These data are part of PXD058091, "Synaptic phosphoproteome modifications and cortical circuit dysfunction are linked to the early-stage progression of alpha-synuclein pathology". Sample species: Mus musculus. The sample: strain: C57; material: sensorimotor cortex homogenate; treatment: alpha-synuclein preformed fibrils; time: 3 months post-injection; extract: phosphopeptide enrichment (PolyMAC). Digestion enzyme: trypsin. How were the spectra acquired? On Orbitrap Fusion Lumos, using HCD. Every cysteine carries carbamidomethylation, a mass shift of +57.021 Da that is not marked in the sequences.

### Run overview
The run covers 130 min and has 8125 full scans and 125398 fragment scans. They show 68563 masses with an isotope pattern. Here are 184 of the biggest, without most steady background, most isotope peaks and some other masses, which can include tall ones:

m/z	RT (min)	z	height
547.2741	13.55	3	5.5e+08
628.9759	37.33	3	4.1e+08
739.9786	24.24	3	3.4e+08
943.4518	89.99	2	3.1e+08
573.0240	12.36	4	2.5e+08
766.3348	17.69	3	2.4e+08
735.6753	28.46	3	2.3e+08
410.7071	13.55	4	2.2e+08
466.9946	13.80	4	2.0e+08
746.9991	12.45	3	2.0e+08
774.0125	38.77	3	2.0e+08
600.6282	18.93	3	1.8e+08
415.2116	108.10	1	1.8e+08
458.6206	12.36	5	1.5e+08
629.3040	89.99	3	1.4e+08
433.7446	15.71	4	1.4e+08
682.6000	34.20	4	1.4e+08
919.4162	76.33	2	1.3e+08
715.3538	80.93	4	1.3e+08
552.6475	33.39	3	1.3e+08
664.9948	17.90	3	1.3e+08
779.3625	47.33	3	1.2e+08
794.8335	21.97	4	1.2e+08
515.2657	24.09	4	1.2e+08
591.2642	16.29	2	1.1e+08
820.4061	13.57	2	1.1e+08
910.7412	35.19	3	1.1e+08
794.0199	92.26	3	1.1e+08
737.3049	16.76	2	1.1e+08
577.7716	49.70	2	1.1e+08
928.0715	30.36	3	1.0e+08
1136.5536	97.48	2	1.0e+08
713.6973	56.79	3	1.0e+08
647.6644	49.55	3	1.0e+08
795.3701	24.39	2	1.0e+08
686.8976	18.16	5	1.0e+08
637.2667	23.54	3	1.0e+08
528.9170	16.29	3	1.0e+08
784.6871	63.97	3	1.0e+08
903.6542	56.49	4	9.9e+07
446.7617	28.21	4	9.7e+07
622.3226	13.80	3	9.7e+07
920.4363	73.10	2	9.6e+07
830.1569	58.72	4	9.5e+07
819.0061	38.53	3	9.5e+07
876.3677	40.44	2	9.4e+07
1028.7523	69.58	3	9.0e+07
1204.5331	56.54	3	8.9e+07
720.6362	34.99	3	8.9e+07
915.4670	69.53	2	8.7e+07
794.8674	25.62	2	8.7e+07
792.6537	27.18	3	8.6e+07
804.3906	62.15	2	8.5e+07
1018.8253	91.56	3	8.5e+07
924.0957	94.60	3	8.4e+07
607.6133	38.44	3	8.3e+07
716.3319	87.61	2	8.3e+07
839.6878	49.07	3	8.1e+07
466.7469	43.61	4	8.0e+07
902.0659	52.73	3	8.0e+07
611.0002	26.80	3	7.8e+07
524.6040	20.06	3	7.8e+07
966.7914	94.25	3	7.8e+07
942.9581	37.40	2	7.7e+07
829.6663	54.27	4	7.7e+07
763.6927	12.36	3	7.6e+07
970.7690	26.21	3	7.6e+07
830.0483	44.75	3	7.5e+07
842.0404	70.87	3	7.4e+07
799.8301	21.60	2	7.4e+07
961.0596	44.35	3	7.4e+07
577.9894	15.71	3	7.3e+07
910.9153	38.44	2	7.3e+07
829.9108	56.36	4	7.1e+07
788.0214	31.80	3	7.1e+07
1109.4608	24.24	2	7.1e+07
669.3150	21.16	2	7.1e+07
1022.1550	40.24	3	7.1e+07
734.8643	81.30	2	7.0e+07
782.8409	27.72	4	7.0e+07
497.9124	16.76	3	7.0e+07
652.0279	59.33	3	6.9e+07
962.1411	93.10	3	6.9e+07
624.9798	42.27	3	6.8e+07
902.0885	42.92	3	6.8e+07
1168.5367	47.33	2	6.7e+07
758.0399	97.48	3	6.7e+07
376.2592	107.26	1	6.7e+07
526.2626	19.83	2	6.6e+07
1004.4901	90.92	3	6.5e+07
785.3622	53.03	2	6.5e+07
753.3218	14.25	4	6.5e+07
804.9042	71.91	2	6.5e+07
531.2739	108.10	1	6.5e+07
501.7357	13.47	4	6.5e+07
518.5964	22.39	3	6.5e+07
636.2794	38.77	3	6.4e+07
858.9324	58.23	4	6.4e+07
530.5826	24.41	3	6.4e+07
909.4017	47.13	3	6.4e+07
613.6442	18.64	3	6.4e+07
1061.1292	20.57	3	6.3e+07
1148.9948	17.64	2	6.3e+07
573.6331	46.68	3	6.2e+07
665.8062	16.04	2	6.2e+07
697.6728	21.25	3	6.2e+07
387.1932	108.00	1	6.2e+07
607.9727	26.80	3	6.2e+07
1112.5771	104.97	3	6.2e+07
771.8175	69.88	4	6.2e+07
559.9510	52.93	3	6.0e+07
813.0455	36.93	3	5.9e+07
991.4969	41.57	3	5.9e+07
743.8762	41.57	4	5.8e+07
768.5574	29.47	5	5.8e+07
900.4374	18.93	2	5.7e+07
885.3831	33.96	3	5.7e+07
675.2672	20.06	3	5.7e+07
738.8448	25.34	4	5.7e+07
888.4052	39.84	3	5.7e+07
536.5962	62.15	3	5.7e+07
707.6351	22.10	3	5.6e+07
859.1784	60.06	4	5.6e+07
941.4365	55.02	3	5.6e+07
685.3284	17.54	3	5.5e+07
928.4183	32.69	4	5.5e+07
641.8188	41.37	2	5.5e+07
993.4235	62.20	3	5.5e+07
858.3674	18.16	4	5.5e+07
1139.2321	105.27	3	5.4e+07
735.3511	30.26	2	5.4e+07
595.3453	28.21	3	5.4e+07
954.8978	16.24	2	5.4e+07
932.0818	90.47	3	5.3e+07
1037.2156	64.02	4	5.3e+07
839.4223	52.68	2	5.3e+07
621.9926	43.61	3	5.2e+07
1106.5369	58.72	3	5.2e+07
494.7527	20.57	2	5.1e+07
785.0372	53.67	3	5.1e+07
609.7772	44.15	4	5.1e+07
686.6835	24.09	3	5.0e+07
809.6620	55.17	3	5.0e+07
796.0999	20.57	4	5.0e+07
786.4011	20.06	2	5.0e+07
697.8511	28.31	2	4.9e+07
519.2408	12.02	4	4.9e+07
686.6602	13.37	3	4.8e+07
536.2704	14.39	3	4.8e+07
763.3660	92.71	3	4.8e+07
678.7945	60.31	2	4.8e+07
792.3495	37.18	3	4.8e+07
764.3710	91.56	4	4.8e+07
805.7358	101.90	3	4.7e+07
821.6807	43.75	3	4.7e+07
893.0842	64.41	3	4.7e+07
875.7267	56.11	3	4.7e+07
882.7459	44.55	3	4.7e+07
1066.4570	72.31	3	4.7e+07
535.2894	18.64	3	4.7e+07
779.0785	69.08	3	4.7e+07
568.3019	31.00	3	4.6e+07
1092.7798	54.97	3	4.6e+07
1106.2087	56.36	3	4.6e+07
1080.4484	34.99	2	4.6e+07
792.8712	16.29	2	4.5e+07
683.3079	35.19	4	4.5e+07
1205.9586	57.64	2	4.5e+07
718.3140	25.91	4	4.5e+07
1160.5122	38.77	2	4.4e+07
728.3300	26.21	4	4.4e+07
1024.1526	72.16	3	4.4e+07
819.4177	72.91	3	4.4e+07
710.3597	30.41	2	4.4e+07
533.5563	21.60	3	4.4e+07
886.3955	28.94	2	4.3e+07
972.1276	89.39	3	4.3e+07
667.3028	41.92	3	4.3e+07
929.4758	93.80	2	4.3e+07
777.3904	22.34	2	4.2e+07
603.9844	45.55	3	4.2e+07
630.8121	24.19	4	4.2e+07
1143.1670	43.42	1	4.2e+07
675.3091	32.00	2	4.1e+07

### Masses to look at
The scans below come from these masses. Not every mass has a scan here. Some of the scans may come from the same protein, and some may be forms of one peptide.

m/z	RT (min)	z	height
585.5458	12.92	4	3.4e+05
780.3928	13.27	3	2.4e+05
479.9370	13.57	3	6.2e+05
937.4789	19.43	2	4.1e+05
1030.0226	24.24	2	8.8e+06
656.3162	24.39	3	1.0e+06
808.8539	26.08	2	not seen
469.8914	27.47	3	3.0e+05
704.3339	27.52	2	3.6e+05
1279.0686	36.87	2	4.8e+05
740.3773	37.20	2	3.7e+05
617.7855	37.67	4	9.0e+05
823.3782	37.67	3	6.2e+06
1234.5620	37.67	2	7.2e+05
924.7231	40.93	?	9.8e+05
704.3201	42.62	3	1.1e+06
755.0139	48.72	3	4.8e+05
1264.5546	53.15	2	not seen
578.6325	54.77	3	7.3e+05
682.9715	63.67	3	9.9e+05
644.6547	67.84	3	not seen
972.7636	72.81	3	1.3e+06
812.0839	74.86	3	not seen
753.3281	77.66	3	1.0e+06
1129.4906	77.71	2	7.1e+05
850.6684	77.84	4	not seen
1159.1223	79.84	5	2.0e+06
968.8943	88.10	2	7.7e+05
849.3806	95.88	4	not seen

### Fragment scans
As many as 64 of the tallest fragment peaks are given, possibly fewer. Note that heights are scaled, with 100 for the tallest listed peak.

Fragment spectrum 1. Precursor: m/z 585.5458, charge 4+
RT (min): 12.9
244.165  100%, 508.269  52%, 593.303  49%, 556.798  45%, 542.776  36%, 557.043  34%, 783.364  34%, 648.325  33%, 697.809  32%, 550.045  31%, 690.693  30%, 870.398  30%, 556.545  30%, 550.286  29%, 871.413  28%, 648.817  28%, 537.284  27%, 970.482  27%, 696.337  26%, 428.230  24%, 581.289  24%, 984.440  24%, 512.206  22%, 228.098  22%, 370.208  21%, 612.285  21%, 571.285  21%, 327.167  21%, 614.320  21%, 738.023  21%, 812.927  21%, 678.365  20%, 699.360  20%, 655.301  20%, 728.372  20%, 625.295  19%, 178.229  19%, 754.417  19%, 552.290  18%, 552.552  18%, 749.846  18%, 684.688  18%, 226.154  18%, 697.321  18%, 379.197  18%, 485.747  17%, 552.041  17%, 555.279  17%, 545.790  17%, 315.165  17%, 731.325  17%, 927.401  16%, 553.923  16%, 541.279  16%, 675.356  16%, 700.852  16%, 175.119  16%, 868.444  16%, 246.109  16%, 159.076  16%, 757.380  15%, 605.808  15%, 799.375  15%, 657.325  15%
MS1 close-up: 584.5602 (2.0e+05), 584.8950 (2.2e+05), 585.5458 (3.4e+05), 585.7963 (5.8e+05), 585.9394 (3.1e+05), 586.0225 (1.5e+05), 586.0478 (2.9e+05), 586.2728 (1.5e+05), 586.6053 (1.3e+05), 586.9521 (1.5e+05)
Likeliest peptide: KADGVKPQTNSTKNSSAITS(ph)PK - probable; or KADGVKPQTNSTKNSSAIT(ph)SPK - outside chance
Source protein: Calcium/calmodulin-dependent protein kinase type II subunit beta (Camk2b, P28652)
Interpreted peaks, assuming the first:
m/z 226.154: y2-H2O
m/z 228.098: SSA-H2O internal
m/z 244.165: y2
m/z 246.109: SSA internal
m/z 315.165: b3
m/z 327.167: PQT internal
m/z 512.206: y4
m/z 555.279: b11-NH3²⁺
m/z 581.289: precursor-NH3⁴⁺
m/z 605.808: b12-NH3²⁺
m/z 614.320: b12²⁺
m/z 625.295: y5
m/z 678.365: b13²⁺
m/z 696.337: y6
m/z 749.846: y14-NH3²⁺
m/z 783.364: y7
m/z 870.398: y8
m/z 984.440: y9

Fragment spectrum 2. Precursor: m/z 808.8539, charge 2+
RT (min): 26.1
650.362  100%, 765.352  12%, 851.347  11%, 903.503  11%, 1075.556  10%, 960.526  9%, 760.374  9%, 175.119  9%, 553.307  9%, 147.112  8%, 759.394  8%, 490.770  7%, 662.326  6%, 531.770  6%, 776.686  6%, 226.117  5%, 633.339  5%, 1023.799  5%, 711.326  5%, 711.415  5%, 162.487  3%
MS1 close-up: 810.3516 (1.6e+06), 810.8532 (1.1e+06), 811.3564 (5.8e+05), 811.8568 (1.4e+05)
Likeliest peptide: GSS(ph)TEDGPGVPPPSPR - outside chance; or GS(ph)STEDGPGVPPPSPR - outside chance; or GSST(ph)EDGPGVPPPSPR - outside chance
Source protein: SH3 and multiple ankyrin repeat domains protein 1 (Shank1, D3YZU1)
Interpreted peaks, assuming the first:
m/z 175.119: y1
m/z 553.307: y5
m/z 633.339: y6-NH3
m/z 650.362: y6
m/z 903.503: y9
m/z 960.526: y10
m/z 1075.556: y11

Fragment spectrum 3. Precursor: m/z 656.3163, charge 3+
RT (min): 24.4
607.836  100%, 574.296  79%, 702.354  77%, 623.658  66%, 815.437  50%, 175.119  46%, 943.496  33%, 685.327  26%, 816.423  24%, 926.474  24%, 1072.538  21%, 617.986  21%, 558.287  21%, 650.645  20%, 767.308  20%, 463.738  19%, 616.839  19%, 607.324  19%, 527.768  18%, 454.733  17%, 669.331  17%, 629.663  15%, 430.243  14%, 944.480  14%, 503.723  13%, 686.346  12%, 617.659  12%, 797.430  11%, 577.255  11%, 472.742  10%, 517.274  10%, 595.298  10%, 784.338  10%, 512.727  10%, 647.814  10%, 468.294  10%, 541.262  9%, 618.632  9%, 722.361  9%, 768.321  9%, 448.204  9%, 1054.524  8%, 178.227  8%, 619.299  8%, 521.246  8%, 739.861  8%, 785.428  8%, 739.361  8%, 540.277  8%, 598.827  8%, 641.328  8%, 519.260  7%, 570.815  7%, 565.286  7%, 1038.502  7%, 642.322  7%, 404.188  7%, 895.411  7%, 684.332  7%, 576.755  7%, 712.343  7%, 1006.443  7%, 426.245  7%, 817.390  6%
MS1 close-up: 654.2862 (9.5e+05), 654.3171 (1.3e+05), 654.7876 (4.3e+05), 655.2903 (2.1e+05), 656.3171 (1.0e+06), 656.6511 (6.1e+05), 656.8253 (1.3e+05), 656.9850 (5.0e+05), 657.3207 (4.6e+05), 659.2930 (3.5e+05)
Likeliest peptide: LSRS(ph)NEKEQLQGLNDR - favoured; or LS(ph)RSNEKEQLQGLNDR - outside chance
Source protein: Neurofilament medium polypeptide (Nefm, P08553)
Interpreted peaks, assuming the first:
m/z 175.119: y1
m/z 404.188: y3
m/z 426.245: b4-H3PO4
m/z 448.204: b7²⁺
m/z 463.738: b8-H3PO4²⁺
m/z 503.723: b8-H2O²⁺
m/z 512.727: b8²⁺
m/z 517.274: y4
m/z 527.768: b9-H3PO4²⁺
m/z 574.296: y5
m/z 576.755: b9²⁺
m/z 623.658: precursor-H3PO4³⁺
m/z 650.645: precursor-NH3³⁺
m/z 669.331: b6-H3PO4
m/z 684.332: y6-H2O
m/z 685.327: y6-NH3
m/z 702.354: y6
m/z 722.361: y12²⁺
m/z 767.308: b6
m/z 797.430: b7-H3PO4
m/z 815.437: y7
m/z 895.411: b7
m/z 926.474: b8-H3PO4
m/z 943.496: y8
m/z 1006.443: b8-H2O
m/z 1054.524: b9-H3PO4
m/z 1072.538: y9

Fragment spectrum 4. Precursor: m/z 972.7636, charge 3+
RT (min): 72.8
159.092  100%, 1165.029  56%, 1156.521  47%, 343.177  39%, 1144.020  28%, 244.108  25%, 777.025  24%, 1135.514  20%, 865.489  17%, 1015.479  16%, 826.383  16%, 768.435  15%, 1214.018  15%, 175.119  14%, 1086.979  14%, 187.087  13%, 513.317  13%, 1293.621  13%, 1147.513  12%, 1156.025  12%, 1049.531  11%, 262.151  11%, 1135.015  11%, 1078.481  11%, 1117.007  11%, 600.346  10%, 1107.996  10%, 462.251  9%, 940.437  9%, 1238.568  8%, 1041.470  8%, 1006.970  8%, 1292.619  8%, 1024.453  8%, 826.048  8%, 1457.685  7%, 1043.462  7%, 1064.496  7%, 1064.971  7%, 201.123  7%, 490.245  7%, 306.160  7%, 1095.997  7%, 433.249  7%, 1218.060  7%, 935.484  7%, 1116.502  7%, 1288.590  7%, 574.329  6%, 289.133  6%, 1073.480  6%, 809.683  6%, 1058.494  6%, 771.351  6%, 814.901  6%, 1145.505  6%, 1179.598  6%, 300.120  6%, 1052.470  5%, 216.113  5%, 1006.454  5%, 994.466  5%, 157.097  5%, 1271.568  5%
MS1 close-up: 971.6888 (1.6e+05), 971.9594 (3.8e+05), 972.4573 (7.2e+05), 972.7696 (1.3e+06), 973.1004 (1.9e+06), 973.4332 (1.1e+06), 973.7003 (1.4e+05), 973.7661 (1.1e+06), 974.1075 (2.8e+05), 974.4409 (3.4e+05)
Likeliest peptide: VGWFPSDCLEEVANRS(ph)QEGRQESR - favoured; or VGWFPSDCLEEVANRSQEGRQES(ph)R - outside chance
Source protein: SH3 and multiple ankyrin repeat domains protein 1 (Shank1, D3YZU1)
Interpreted peaks, assuming the first:
m/z 157.097: b2
m/z 159.092: W immonium
m/z 175.119: y1
m/z 262.151: y2
m/z 300.120: PSD internal
m/z 343.177: b3
m/z 462.251: a4
m/z 490.245: b4
m/z 771.351: b7-H2O
m/z 1015.479: y17-H3PO4²⁺
m/z 1058.494: y9-H3PO4
m/z 1116.502: y19-H3PO4²⁺
m/z 1117.007: y19-H3PO4²⁺ iso1
m/z 1165.029: y20-H3PO4²⁺
m/z 1214.018: y20²⁺
m/z 1238.568: y21-H3PO4²⁺

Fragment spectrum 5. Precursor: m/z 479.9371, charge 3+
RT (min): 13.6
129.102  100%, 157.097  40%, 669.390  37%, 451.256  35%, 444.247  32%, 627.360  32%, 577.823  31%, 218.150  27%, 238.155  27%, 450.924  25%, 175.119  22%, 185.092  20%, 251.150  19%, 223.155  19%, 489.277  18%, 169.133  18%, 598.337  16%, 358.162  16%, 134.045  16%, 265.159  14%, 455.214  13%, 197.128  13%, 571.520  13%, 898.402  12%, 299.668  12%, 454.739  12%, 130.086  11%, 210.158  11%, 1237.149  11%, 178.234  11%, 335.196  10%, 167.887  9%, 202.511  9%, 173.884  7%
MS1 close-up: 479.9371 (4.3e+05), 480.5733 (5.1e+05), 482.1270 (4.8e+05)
Likeliest peptide: SPVEEVKPKPEAK - probable
Source protein: Neurofilament medium polypeptide (Nefm, P08553)
Interpreted peaks:
m/z 129.102: y1-H2O
m/z 130.086: y1-NH3
m/z 157.097: a2
m/z 185.092: b2
m/z 218.150: y2
m/z 335.196: y6²⁺
m/z 358.162: VEE internal
m/z 444.247: y4
m/z 450.924: y12³⁺
m/z 451.256: y12³⁺ iso1
m/z 455.214: PVEE internal
m/z 489.277: b9-NH3²⁺
m/z 577.823: y10²⁺
m/z 627.360: y11²⁺
m/z 669.390: y6

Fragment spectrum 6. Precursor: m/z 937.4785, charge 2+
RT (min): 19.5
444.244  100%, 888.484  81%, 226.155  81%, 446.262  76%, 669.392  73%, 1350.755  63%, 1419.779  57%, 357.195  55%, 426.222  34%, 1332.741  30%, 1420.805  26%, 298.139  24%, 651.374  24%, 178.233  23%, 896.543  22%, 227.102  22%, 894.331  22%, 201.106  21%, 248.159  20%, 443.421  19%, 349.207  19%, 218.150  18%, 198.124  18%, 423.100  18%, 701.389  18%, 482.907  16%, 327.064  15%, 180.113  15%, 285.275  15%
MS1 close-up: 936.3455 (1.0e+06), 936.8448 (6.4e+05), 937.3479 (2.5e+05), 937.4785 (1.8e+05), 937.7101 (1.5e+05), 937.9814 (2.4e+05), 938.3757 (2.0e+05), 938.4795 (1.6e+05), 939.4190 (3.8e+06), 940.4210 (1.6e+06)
Relative to scan 5, this peptide measures about 436.15 Da heavier. The peaks in common include that scan's y2, y4 and y6.
Likeliest peptide: MPKS(ph)PVEEVKPKPEAK - probable
Source protein: Neurofilament medium polypeptide (Nefm, P08553)
Interpreted peaks:
m/z 201.106: a2
m/z 218.150: y2
m/z 226.155: PK internal
m/z 227.102: PE internal
m/z 298.139: PEA internal
m/z 357.195: b3
m/z 426.222: b4-H3PO4
m/z 444.244: y4
m/z 651.374: y6-H2O
m/z 669.392: y6
m/z 888.484: precursor-H3PO4²⁺
m/z 896.543: y8
m/z 1332.741: b12-H3PO4
m/z 1350.755: y12
m/z 1419.779: y13-H3PO4

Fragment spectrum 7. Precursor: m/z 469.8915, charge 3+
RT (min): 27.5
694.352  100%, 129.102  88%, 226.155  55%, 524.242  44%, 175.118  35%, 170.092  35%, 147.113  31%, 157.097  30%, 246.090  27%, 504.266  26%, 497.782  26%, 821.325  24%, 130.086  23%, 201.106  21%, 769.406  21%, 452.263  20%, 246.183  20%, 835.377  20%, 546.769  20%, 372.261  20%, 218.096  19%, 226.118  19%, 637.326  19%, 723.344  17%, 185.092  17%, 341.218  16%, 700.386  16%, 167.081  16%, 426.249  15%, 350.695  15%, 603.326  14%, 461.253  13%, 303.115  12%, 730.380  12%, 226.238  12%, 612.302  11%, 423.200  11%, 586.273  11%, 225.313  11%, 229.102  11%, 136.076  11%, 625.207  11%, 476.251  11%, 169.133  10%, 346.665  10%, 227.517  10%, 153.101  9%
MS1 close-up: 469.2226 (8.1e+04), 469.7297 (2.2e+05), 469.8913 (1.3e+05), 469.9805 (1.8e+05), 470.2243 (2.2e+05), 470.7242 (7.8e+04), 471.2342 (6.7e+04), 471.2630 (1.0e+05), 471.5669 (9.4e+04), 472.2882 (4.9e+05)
Likeliest peptide: SPMPKS(ph)PVEEVK - secure
Source protein: Neurofilament medium polypeptide (Nefm, P08553)
Interpreted peaks:
m/z 129.102: y1-H2O
m/z 130.086: y1-NH3
m/z 147.113: y1
m/z 157.097: a2
m/z 167.081: b2-H2O
m/z 185.092: b2
m/z 246.183: y2
m/z 350.695: y6²⁺
m/z 497.782: y9-H3PO4²⁺
m/z 504.266: y4
m/z 546.769: y9²⁺
m/z 603.326: y5
m/z 700.386: y6
m/z 769.406: y7-H3PO4

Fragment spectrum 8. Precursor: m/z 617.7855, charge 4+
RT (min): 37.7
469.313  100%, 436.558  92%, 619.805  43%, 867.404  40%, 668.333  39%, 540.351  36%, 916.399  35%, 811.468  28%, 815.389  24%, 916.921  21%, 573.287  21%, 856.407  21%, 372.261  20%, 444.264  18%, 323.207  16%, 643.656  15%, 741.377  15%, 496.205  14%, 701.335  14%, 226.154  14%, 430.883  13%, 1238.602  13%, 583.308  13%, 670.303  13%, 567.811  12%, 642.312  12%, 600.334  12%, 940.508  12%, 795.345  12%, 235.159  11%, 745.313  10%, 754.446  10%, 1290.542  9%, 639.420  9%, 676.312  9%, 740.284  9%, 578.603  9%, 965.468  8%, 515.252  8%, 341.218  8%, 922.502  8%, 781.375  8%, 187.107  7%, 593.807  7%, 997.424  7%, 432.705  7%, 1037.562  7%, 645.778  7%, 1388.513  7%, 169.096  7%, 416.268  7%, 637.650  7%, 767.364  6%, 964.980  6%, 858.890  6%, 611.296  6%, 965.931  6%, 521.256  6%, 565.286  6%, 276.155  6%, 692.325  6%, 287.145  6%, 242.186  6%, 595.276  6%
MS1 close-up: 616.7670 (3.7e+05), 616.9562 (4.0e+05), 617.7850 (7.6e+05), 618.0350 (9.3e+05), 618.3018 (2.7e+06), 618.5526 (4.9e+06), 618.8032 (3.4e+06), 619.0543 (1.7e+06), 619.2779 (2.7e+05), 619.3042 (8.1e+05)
Likeliest peptide: GSGREEEKGVVTN(deam)GLDVS(ph)PAEEK - probable
Source protein: Neurofilament medium polypeptide (Nefm, P08553)
Interpreted peaks:
m/z 276.155: y2
m/z 287.145: y5²⁺
m/z 515.252: b10²⁺
m/z 573.287: y5
m/z 642.312: y6-H3PO4
m/z 692.325: b14-H2O²⁺
m/z 701.335: b14²⁺
m/z 740.284: y6
m/z 741.377: y7-H3PO4
m/z 745.313: b7
m/z 815.389: b16²⁺
m/z 856.407: y8-H3PO4

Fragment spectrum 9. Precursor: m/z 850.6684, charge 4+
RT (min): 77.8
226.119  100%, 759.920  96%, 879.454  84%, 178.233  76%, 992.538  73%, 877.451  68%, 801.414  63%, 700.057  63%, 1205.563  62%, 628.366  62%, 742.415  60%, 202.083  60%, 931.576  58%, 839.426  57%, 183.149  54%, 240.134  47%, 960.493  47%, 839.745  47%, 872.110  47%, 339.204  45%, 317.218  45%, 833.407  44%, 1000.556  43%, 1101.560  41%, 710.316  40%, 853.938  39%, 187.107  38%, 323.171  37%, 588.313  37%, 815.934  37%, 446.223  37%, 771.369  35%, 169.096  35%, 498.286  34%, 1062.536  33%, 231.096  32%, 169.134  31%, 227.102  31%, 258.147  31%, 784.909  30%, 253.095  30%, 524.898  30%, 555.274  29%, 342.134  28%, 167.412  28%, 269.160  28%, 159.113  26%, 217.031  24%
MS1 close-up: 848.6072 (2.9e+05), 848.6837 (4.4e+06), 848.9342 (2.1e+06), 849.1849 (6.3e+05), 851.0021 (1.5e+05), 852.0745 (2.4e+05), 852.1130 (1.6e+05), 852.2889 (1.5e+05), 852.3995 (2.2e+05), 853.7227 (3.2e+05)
Likeliest peptide: NSS(ph)AITS(ph)PKGSLPPAALEPQTTVIHNPVDGIK - uncertain; or NSSAITS(ph)PKGS(ph)LPPAALEPQTTVIHNPVDGIK - outside chance; or NSS(ph)AITSPKGS(ph)LPPAALEPQTTVIHNPVDGIK - outside chance; or NSSAIT(ph)S(ph)PKGSLPPAALEPQTTVIHNPVDGIK - outside chance
Source protein: Calcium/calmodulin-dependent protein kinase type II subunit beta (Camk2b, P28652), if the peptide is right
Interpreted peaks, assuming the first:
m/z 159.113: y3²⁺
m/z 202.083: b2
m/z 240.134: PAA internal
m/z 258.147: GSL internal
m/z 317.218: y3
m/z 628.366: y6
m/z 742.415: y7
m/z 759.920: y14²⁺
m/z 771.369: b16-H3PO4²⁺
m/z 815.934: y15-NH3²⁺
m/z 1000.556: y19²⁺
m/z 1205.563: b12-H3PO4

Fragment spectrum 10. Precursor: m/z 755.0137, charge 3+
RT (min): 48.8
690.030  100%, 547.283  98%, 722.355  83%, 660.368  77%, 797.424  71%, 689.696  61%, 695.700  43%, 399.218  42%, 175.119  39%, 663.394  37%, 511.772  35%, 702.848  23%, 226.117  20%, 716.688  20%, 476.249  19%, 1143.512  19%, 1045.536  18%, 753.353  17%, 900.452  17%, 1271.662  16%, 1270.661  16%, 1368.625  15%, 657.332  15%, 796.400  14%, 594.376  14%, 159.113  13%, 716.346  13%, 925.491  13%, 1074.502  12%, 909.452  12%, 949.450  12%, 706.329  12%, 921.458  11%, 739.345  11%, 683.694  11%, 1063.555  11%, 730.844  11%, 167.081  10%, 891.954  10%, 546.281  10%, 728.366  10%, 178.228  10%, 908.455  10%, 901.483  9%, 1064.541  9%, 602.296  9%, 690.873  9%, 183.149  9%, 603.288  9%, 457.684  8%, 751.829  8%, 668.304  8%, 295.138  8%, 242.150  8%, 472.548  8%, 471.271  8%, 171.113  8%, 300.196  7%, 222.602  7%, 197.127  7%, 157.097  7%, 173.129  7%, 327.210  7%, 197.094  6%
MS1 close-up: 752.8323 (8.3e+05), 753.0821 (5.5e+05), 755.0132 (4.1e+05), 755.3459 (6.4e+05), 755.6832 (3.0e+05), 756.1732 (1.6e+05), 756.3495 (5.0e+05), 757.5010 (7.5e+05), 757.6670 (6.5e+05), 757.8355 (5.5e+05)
Likeliest peptide: GPLGLRS(ph)PSES(ph)PQHIAATER - secure
Source protein: Zinc finger FYVE domain-containing protein 26 (Zfyve26, Q5DU37)
Interpreted peaks:
m/z 171.113: LG internal
m/z 175.119: y1
m/z 226.117: PQ internal
m/z 399.218: y7²⁺
m/z 476.249: y4
m/z 511.772: y9²⁺
m/z 546.281: y10-H3PO4²⁺
m/z 547.283: y5
m/z 594.376: b6
m/z 660.368: y6
m/z 663.394: b7-H3PO4
m/z 702.848: y13-H3PO4²⁺
m/z 722.355: precursor-H3PO4³⁺
m/z 751.829: y13²⁺
m/z 753.353: b14-H3PO4²⁺
m/z 797.424: y7
m/z 908.455: y8-NH3
m/z 925.491: y8
m/z 949.450: y17-H3PO4²⁺
m/z 1074.502: b10
m/z 1143.512: b11-H3PO4
m/z 1368.625: b13-H3PO4

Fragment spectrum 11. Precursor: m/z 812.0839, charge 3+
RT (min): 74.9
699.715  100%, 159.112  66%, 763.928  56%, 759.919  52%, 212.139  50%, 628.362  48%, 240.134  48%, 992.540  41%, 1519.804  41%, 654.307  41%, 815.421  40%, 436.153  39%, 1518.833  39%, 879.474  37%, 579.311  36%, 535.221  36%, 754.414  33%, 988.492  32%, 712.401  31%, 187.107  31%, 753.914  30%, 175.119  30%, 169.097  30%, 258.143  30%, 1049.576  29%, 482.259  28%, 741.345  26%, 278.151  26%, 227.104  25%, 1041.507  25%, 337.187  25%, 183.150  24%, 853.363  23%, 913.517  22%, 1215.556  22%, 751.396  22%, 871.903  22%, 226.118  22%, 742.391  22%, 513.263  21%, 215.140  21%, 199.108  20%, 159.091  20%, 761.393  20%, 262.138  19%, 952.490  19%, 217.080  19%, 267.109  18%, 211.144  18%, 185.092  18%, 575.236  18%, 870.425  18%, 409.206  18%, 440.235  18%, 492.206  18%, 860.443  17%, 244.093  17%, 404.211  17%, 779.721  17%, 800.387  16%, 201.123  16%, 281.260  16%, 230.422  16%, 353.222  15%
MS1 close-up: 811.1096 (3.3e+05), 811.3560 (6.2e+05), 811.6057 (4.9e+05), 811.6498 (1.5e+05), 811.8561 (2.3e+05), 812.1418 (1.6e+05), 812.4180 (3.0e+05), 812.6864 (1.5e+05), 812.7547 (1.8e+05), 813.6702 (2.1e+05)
Likeliest peptide: GS(ph)LPPAALEPQTTVIHNPVDGIK - probable
Source protein: Calcium/calmodulin-dependent protein kinase type II subunit beta (Camk2b, P28652)
Interpreted peaks:
m/z 159.112: y3²⁺
m/z 240.134: b3-H3PO4
m/z 337.187: b4-H3PO4
m/z 440.235: y8²⁺
m/z 482.259: PAALE internal
m/z 579.311: PPAALE internal
m/z 628.362: y6
m/z 699.715: y20³⁺
m/z 751.396: y14-NH3²⁺
m/z 759.919: y14²⁺
m/z 815.421: y15-H2O²⁺
m/z 879.474: y8
m/z 992.540: y9
m/z 1518.833: y14

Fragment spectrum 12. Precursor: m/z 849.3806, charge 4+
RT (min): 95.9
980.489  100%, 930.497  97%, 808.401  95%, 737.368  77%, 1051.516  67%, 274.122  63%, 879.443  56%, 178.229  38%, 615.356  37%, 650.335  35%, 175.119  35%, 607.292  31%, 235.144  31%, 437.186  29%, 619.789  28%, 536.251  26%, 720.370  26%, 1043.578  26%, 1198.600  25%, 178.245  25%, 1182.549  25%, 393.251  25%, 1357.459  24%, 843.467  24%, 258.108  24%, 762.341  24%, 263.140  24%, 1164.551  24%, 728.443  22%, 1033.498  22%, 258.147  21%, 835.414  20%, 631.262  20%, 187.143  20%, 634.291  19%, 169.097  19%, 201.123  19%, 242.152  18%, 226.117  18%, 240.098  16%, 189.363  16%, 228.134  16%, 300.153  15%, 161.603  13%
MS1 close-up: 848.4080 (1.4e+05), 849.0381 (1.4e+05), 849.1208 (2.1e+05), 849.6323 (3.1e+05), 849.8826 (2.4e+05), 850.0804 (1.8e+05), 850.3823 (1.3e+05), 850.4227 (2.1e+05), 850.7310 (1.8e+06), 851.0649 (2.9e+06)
Likeliest peptide: TSSGSDTDIY(ph)SFHSATEQEDLLSDIQQAIR - outside chance; or TSSGSDTDIYS(ph)FHSATEQEDLLSDIQQAIR - outside chance; or TS(ph)SGSDTDIYSFHSATEQEDLLSDIQQAIR - outside chance; or TSSGSDTDIYSFHS(ph)ATEQEDLLSDIQQAIR - outside chance
Source protein: Formin-2 (Fmn2, Q9JL04), if the peptide is right
Interpreted peaks, assuming the first:
m/z 175.119: y1
m/z 258.108: b3-H2O
m/z 615.356: y5
m/z 728.443: y6
m/z 843.467: y7
m/z 930.497: y8
m/z 1043.578: y9

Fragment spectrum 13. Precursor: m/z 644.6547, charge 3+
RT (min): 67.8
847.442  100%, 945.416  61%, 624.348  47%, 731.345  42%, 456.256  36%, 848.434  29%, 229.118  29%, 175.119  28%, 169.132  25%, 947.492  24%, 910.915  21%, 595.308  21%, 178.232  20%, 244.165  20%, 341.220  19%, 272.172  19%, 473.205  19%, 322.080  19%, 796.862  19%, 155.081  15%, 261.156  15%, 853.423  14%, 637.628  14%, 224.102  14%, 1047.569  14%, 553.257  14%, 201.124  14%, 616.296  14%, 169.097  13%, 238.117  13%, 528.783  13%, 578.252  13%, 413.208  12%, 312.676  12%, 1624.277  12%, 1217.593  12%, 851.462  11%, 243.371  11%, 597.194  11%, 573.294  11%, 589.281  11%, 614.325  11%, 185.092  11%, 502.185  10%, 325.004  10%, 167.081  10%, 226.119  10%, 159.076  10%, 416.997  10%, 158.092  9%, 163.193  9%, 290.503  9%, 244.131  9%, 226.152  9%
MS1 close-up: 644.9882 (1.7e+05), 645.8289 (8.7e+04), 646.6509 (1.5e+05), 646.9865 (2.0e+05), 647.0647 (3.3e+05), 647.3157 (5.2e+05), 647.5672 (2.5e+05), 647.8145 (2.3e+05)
Likeliest peptide: ESITSAVVSLPGS(ph)PAPSPR - probable
Source protein: Formin-2 (Fmn2, Q9JL04)
Interpreted peaks:
m/z 158.092: y1-NH3
m/z 175.119: y1
m/z 272.172: y2
m/z 312.676: y6²⁺
m/z 322.080: PGS(ph) internal
m/z 456.256: y4
m/z 589.281: b6
m/z 624.348: y6
m/z 847.442: y9-H3PO4
m/z 945.416: y9

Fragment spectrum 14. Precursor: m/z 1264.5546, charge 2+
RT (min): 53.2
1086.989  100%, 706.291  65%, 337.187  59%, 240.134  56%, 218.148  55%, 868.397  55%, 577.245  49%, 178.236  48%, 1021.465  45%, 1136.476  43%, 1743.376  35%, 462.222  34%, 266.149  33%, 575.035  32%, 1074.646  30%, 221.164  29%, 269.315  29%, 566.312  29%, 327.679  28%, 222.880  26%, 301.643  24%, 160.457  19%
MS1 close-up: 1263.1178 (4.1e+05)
Likeliest peptide: GSLPPAALESSDS(ph)TNTTIEDEDAK - outside chance; or GSLPPAALES(ph)SDSTNTTIEDEDAK - outside chance; or GS(ph)LPPAALESSDSTNTTIEDEDAK - outside chance; or GSLPPAALESS(ph)DSTNTTIEDEDAK - outside chance
Source protein: a variant or close relative of Calcium/calmodulin-dependent protein kinase type II subunit beta (Camk2b, P28652)
Interpreted peaks, assuming the first:
m/z 218.148: y2
m/z 240.134: b3-H2O
m/z 266.149: PPA internal
m/z 337.187: b4-H2O
m/z 462.222: y4
m/z 577.245: y5
m/z 706.291: y6
m/z 1021.465: y9
m/z 1086.989: y21-H3PO4²⁺

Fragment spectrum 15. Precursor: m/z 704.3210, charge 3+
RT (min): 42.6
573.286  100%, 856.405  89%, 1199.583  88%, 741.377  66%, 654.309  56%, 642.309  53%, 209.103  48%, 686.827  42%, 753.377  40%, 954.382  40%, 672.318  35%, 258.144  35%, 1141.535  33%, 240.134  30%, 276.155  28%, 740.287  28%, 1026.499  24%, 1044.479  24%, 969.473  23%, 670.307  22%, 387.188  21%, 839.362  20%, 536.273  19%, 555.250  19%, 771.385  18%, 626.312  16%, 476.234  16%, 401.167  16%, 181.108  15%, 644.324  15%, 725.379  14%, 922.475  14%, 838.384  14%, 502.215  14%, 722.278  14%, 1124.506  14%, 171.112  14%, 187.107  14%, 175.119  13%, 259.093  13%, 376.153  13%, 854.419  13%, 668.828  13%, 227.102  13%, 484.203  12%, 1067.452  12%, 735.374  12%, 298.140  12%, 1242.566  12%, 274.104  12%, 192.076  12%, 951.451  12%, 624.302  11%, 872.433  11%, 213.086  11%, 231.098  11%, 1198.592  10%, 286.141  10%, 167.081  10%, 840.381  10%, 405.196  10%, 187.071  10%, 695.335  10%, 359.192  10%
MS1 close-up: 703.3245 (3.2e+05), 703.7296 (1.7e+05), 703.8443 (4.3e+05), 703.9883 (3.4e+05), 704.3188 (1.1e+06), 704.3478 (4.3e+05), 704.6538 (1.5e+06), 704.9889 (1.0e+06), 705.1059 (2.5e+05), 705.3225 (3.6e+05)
Compared with scan 8, this peptide measures about 357.17 Da lighter. Recurring here: scan 8's y2, y5 and y6.
Likeliest peptide: EEEKGVVTN(deam)GLDVS(ph)PAEEK - probable
Source protein: Neurofilament medium polypeptide (Nefm, P08553)
Interpreted peaks:
m/z 171.112: GL internal
m/z 231.098: a2
m/z 258.144: y2-H2O
m/z 259.093: b2
m/z 274.104: TN(deam)G internal
m/z 276.155: y2
m/z 286.141: N(deam)GL internal
m/z 298.140: PAE internal
m/z 387.188: y3-H2O
m/z 401.167: N(deam)GLD internal
m/z 405.196: y3
m/z 476.234: y4
m/z 573.286: y5
m/z 642.309: y6-H3PO4
m/z 644.324: a6
m/z 654.309: b6-H2O
m/z 672.318: b6
m/z 722.278: y6-H2O
m/z 740.287: y6
m/z 741.377: y7-H3PO4
m/z 753.377: b7-H2O
m/z 771.385: b7
m/z 839.362: y7
m/z 854.419: b8-H2O
m/z 856.405: y8-H3PO4
m/z 872.433: b8
m/z 954.382: y8
m/z 969.473: y9-H3PO4
m/z 1026.499: y10-H3PO4
m/z 1044.479: b10
m/z 1067.452: y9
m/z 1141.535: y11-H3PO4
m/z 1242.566: y12-H3PO4

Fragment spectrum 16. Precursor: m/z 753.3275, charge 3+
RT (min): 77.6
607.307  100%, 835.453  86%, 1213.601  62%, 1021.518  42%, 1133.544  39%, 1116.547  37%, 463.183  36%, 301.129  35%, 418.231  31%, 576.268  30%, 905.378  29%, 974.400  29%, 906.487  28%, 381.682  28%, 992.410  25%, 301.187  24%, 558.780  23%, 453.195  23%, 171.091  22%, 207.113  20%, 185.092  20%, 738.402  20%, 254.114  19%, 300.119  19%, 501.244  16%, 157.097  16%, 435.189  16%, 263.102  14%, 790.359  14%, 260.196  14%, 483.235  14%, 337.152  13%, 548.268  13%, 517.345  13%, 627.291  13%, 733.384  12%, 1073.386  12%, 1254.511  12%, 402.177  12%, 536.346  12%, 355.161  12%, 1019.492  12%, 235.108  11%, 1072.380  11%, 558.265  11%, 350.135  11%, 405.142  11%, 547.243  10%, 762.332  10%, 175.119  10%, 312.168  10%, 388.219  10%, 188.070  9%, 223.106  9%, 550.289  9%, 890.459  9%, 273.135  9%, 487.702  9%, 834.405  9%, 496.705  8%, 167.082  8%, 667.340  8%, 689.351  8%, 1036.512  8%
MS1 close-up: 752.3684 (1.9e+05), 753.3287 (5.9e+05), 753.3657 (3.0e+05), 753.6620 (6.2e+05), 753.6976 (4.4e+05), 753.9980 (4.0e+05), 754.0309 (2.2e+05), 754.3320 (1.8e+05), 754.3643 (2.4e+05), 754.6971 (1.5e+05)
Likeliest peptide: HYTVGS(ph)YDSFDAPSDYIIK - secure
Source protein: a variant or close relative of SH3 and multiple ankyrin repeat domains protein 1 (Shank1, D3YZU1)
Interpreted peaks:
m/z 260.196: y2
m/z 273.135: a2
m/z 300.119: PSD internal
m/z 301.129: b2
m/z 350.135: DSF internal
m/z 402.177: b3
m/z 418.231: y7²⁺
m/z 453.195: b8-H3PO4²⁺
m/z 463.183: PSDY internal
m/z 483.235: b4-H2O
m/z 496.705: b9-H3PO4²⁺
m/z 501.244: b4
m/z 536.346: y4
m/z 558.265: b5
m/z 576.268: PSDYI internal
m/z 627.291: b6-H3PO4
m/z 689.351: PSDYII internal
m/z 738.402: y6
m/z 835.453: y7
m/z 905.378: b8-H3PO4
m/z 906.487: y8
m/z 992.410: b9-H3PO4
m/z 1021.518: y9
m/z 1072.380: b9-H2O
m/z 1073.386: b9-H2O iso1
m/z 1254.511: b11-H3PO4

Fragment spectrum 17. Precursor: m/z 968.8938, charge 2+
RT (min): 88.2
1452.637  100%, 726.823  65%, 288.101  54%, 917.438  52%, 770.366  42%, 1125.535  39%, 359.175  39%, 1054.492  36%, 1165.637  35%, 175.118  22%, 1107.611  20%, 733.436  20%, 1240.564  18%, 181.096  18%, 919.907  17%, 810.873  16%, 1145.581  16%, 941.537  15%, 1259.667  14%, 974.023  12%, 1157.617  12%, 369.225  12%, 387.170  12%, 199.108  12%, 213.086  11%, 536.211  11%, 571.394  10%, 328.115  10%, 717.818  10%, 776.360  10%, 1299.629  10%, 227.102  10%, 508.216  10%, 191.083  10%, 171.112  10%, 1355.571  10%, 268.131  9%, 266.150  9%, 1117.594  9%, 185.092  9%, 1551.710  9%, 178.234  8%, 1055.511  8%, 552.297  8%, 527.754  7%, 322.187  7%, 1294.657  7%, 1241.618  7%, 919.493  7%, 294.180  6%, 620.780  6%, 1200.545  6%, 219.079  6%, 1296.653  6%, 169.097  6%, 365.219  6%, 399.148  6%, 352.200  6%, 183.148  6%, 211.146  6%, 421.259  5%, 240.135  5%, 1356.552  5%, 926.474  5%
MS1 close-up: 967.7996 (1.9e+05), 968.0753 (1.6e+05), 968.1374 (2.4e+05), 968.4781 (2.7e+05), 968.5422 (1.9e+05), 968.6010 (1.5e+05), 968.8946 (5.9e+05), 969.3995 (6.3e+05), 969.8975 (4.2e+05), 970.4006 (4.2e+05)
Likeliest peptide: SMS(ph)VPDDAHFSMMVFR - secure
Source protein: SH3 and multiple ankyrin repeat domains protein 1 (Shank1, D3YZU1)
Interpreted peaks:
m/z 175.118: y1
m/z 185.092: PD-CO internal
m/z 191.083: a2
m/z 213.086: PD internal
m/z 219.079: b2
m/z 288.101: b3-H3PO4
m/z 322.187: y2
m/z 328.115: PDD internal
m/z 387.170: b4-H3PO4
m/z 399.148: PDDA internal
m/z 421.259: y3
m/z 527.754: y8²⁺
m/z 536.211: PDDAH internal
m/z 552.297: y4
m/z 620.780: y10²⁺
m/z 717.818: y12-H2O²⁺
m/z 726.823: y12²⁺
m/z 770.366: y6
m/z 776.360: y13²⁺
m/z 810.873: y14-H3PO4²⁺
m/z 917.438: y7
m/z 919.907: precursor-H3PO4²⁺
m/z 1054.492: y8
m/z 1125.535: y9
m/z 1240.564: y10
m/z 1355.571: y11
m/z 1452.637: y12
m/z 1551.710: y13

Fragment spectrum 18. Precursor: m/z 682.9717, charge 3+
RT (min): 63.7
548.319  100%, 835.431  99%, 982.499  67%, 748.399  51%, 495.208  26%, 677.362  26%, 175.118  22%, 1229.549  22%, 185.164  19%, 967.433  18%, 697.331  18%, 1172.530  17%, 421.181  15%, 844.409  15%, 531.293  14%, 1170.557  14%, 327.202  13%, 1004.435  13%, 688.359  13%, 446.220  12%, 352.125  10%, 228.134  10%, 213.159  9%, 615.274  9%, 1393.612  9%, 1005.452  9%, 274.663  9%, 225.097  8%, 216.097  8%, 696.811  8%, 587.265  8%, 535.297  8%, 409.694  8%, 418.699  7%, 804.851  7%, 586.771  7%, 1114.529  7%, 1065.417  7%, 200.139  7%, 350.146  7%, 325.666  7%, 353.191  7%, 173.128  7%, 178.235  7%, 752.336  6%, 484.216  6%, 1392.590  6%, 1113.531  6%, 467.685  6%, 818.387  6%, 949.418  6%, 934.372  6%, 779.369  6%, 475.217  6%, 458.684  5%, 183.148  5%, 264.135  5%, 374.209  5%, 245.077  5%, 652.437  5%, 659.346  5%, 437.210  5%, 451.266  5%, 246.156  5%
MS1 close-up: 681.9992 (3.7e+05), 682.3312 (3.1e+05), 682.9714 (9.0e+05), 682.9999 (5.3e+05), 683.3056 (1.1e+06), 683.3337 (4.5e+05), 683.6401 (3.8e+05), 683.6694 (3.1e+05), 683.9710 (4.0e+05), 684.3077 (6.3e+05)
Likeliest peptide: HSKS(ph)IDEGMFSAEPYLR - probable
Source protein: SH3 and multiple ankyrin repeat domains protein 1 (Shank1, D3YZU1)
Interpreted peaks:
m/z 175.118: y1
m/z 225.097: b2
m/z 245.077: DE internal
m/z 274.663: y4²⁺
m/z 325.666: b6-H3PO4²⁺
m/z 353.191: b3
m/z 374.209: PYL internal
m/z 418.699: b8-H3PO4²⁺
m/z 451.266: y3
m/z 458.684: b8-H2O²⁺
m/z 467.685: b8²⁺
m/z 484.216: b9-H3PO4²⁺
m/z 531.293: y4-NH3
m/z 535.297: b5-H3PO4
m/z 548.319: y4
m/z 659.346: y5-H2O
m/z 677.362: y5
m/z 748.399: y6
m/z 779.369: b7-H3PO4
m/z 835.431: y7
m/z 934.372: b8
m/z 967.433: b9-H3PO4
m/z 982.499: y8
m/z 1065.417: b9
m/z 1113.531: y9
m/z 1114.529: y9 iso1
m/z 1170.557: y10

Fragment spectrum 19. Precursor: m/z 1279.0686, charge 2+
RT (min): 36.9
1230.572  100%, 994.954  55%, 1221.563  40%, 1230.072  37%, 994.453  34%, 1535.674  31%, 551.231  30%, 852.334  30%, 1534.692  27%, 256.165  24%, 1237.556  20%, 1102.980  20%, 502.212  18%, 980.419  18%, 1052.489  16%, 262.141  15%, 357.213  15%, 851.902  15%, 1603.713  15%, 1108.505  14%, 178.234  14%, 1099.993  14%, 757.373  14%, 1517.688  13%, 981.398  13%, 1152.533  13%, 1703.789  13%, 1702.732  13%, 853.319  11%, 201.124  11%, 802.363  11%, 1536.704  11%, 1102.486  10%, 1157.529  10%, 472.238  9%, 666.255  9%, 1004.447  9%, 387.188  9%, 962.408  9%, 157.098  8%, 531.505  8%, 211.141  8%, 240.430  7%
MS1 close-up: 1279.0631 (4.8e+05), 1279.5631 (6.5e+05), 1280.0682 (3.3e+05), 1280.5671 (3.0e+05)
Likeliest peptide: GVVTNGLDVS(ph)PAEEKKGEDSSDDK selected as M+1 - secure
Source protein: Neurofilament medium polypeptide (Nefm, P08553)
Interpreted peaks:
m/z 157.098: b2
m/z 201.124: VT internal
m/z 256.165: b3
m/z 262.141: y2
m/z 357.213: b4
m/z 387.188: EEK internal
m/z 551.231: y5
m/z 666.255: y6
m/z 802.363: y15-H3PO4²⁺
m/z 851.902: y16-H3PO4²⁺
m/z 852.334: y8
m/z 962.408: y9-H2O
m/z 980.419: y9
m/z 994.453: b19-H2O²⁺
m/z 994.954: b19-NH3²⁺
m/z 1004.447: b10-H2O
m/z 1102.486: b11-NH3
m/z 1108.505: y10
m/z 1237.556: y11
m/z 1534.692: y14
m/z 1603.713: y15-H3PO4

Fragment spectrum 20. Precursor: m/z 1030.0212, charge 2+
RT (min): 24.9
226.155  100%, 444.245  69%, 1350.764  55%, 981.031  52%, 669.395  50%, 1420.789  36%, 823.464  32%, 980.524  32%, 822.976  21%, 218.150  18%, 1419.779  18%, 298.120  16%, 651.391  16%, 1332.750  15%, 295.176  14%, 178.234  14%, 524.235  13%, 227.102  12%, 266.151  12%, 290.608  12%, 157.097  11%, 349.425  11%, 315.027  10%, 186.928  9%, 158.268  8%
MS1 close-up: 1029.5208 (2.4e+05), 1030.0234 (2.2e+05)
Likeliest peptide: SPMPKS(ph)PVEEVKPKPEAK selected as M+1 - probable; or S(ph)PMPKSPVEEVKPKPEAK selected as M+1 - outside chance
Source protein: Neurofilament medium polypeptide (Nefm, P08553)
Interpreted peaks, assuming the first:
m/z 157.097: a2
m/z 218.150: y2
m/z 226.155: PK internal
m/z 227.102: PE internal
m/z 298.120: b3-H2O
m/z 444.245: y4
m/z 651.391: y6-H2O
m/z 669.395: y6
m/z 822.976: y15-H3PO4²⁺
m/z 980.524: precursor-H3PO4²⁺
m/z 981.031: precursor-H3PO4²⁺ iso1
m/z 1332.750: y12-H2O
m/z 1350.764: y12
m/z 1419.779: y13-H3PO4
m/z 1420.789: y13-H3PO4 iso1

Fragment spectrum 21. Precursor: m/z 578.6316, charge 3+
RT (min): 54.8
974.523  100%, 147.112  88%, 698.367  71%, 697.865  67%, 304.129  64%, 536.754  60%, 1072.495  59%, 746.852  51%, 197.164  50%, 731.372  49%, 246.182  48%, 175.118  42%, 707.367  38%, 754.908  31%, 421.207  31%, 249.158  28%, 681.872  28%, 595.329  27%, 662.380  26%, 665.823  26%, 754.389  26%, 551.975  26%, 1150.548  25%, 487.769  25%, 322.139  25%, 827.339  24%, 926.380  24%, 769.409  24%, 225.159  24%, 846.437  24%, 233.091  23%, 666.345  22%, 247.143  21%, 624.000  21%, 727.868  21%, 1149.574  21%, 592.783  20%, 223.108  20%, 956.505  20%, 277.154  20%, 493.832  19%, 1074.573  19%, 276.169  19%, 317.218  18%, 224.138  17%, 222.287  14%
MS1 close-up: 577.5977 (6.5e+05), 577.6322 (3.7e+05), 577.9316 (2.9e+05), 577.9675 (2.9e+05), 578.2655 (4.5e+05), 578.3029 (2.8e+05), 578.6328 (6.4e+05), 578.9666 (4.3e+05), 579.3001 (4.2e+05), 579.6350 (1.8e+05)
Likeliest peptide: KLYSAVPGRS(ph)FMAVK - probable
Source protein: SH3 and multiple ankyrin repeat domains protein 1 (Shank1, D3YZU1)
Interpreted peaks:
m/z 147.112: y1
m/z 225.159: b2-NH3
m/z 246.182: y2
m/z 304.129: YSA-H2O internal
m/z 317.218: y3
m/z 322.139: YSA internal
m/z 421.207: YSAV internal
m/z 487.769: y9-H3PO4²⁺
m/z 536.754: y9²⁺
m/z 595.329: y5
m/z 662.380: b6
m/z 697.865: y13-H3PO4²⁺
m/z 698.367: y13-H3PO4²⁺ iso1
m/z 746.852: y13²⁺
m/z 974.523: y9-H3PO4
m/z 1072.495: y9

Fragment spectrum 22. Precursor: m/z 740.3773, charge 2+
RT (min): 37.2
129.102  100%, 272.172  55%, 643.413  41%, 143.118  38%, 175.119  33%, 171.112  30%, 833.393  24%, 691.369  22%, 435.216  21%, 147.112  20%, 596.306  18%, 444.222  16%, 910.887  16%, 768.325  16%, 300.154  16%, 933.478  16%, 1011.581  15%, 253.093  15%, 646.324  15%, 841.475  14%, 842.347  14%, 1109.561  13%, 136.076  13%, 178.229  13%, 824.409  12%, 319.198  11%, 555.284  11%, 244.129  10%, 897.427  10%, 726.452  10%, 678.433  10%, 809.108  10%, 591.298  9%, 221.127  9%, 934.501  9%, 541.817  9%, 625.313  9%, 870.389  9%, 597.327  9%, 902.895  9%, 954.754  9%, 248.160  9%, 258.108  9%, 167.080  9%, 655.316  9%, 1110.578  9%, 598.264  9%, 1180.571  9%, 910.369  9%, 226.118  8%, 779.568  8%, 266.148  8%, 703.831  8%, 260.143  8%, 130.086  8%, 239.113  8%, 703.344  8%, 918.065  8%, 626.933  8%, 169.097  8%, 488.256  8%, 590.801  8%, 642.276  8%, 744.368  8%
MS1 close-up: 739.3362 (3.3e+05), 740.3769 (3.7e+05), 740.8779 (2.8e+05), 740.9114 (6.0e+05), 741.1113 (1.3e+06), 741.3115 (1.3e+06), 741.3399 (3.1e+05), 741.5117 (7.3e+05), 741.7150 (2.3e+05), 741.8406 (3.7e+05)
Likeliest peptide: GLEAGLDT(ph)PKVATK - secure
Source protein: Protein phosphatase 1 regulatory subunit 29 (Elfn2, Q68FM6)
Interpreted peaks:
m/z 129.102: y1-H2O
m/z 130.086: y1-NH3
m/z 143.118: a2
m/z 147.112: y1
m/z 171.112: b2
m/z 248.160: y2
m/z 258.108: EAG internal
m/z 300.154: b3
m/z 319.198: y3
m/z 541.817: y11-H3PO4²⁺
m/z 555.284: y10²⁺
m/z 590.801: y11²⁺
m/z 591.298: y11²⁺ iso1
m/z 643.413: y6
m/z 646.324: y12-H2O²⁺
m/z 655.316: y12²⁺
m/z 703.344: y13-NH3²⁺
m/z 726.452: y7-H3PO4
m/z 841.475: y8-H3PO4
m/z 1011.581: y10-H3PO4
m/z 1109.561: y10

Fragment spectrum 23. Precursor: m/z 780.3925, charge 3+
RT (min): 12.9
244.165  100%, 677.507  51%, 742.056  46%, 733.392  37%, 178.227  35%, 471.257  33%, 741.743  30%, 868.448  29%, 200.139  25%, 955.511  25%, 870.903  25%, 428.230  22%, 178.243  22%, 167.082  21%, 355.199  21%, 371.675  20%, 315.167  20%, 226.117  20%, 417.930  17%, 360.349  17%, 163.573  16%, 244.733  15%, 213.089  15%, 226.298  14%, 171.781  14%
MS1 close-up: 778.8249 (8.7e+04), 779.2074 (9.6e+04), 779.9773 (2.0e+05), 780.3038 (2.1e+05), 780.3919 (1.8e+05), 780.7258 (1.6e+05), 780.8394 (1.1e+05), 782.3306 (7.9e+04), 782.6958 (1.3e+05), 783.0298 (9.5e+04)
Likeliest peptide: KADGVKPQTNSTKNSSAITS(ph)PK - outside chance; or KADGVKPQTNSTKNS(ph)SAITSPK - outside chance; or KADGVKPQTNSTKNSS(ph)AITSPK - outside chance
Source protein: Calcium/calmodulin-dependent protein kinase type II subunit beta (Camk2b, P28652), if the peptide is right
Interpreted peaks, assuming the first:
m/z 200.139: b2
m/z 244.165: y2
m/z 315.167: b3
m/z 471.257: b5
m/z 870.903: y16²⁺

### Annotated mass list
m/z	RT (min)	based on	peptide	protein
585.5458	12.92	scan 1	KADGVKPQTNSTKNSSAITS(ph)PK (site uncertain)	Camk2b
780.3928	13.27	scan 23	KADGVKPQTNSTKNSSAITS(ph)PK (only a guess)	Camk2b, if the peptide is right
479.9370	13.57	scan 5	SPVEEVKPKPEAK	Nefm
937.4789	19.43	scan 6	MPKS(ph)PVEEVKPKPEAK	Nefm
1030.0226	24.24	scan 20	SPMPKS(ph)PVEEVKPKPEAK selected as M+1 (site uncertain)	Nefm
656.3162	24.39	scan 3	LSRS(ph)NEKEQLQGLNDR (site uncertain)	Nefm
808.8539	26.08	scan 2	GSS(ph)TEDGPGVPPPSPR (site uncertain)	Shank1
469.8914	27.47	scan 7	SPMPKS(ph)PVEEVK	Nefm
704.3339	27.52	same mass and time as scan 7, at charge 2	SPMPKS(ph)PVEEVK	Nefm
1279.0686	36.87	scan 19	GVVTNGLDVS(ph)PAEEKKGEDSSDDK selected as M+1	Nefm
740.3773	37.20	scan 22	GLEAGLDT(ph)PKVATK	Elfn2
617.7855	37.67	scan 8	GSGREEEKGVVTN(deam)GLDVS(ph)PAEEK	Nefm
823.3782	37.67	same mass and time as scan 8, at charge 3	GSGREEEKGVVTN(deam)GLDVS(ph)PAEEK	Nefm
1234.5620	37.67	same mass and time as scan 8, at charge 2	GSGREEEKGVVTN(deam)GLDVS(ph)PAEEK	Nefm
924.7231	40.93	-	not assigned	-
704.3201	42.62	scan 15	EEEKGVVTN(deam)GLDVS(ph)PAEEK	Nefm
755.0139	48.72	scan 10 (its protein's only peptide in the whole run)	GPLGLRS(ph)PSES(ph)PQHIAATER	Zfyve26 (rests on one peptide)
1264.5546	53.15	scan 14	GSLPPAALESSDS(ph)TNTTIEDEDAK (site uncertain)	a variant or close relative of Camk2b
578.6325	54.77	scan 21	KLYSAVPGRS(ph)FMAVK	Shank1
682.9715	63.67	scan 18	HSKS(ph)IDEGMFSAEPYLR	Shank1
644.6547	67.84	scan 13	ESITSAVVSLPGS(ph)PAPSPR	Fmn2
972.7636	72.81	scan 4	VGWFPSDCLEEVANRS(ph)QEGRQESR (site uncertain)	Shank1
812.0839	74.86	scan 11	GS(ph)LPPAALEPQTTVIHNPVDGIK	Camk2b
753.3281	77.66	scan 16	HYTVGS(ph)YDSFDAPSDYIIK	a variant or close relative of Shank1
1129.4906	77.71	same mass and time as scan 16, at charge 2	HYTVGS(ph)YDSFDAPSDYIIK	a variant or close relative of Shank1
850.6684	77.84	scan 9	NSS(ph)AITS(ph)PKGSLPPAALEPQTTVIHNPVDGIK (only a guess)	Camk2b, if the peptide is right
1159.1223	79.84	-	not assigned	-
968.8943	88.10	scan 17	SMS(ph)VPDDAHFSMMVFR	Shank1
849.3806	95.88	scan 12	TSSGSDTDIY(ph)SFHSATEQEDLLSDIQQAIR (only a guess)	Fmn2, if the peptide is right

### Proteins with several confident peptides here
- Scans 1, 11 and 14: 3 peptides of Calcium/calmodulin-dependent protein kinase type II subunit beta (Camk2b, P28652) or of its close relatives. Scans 9 and 23 may belong here too.
- Scans 2, 4, 16, 17, 18 and 21: 6 peptides of SH3 and multiple ankyrin repeat domains protein 1 (Shank1, D3YZU1) or of its close relatives.
- Scans 3, 5, 6, 7, 8, 15, 19 and 20: 8 peptides of Neurofilament medium polypeptide (Nefm, P08553). These scans cover residues 94-109, 605-622 and 752-783 of its 848 residues.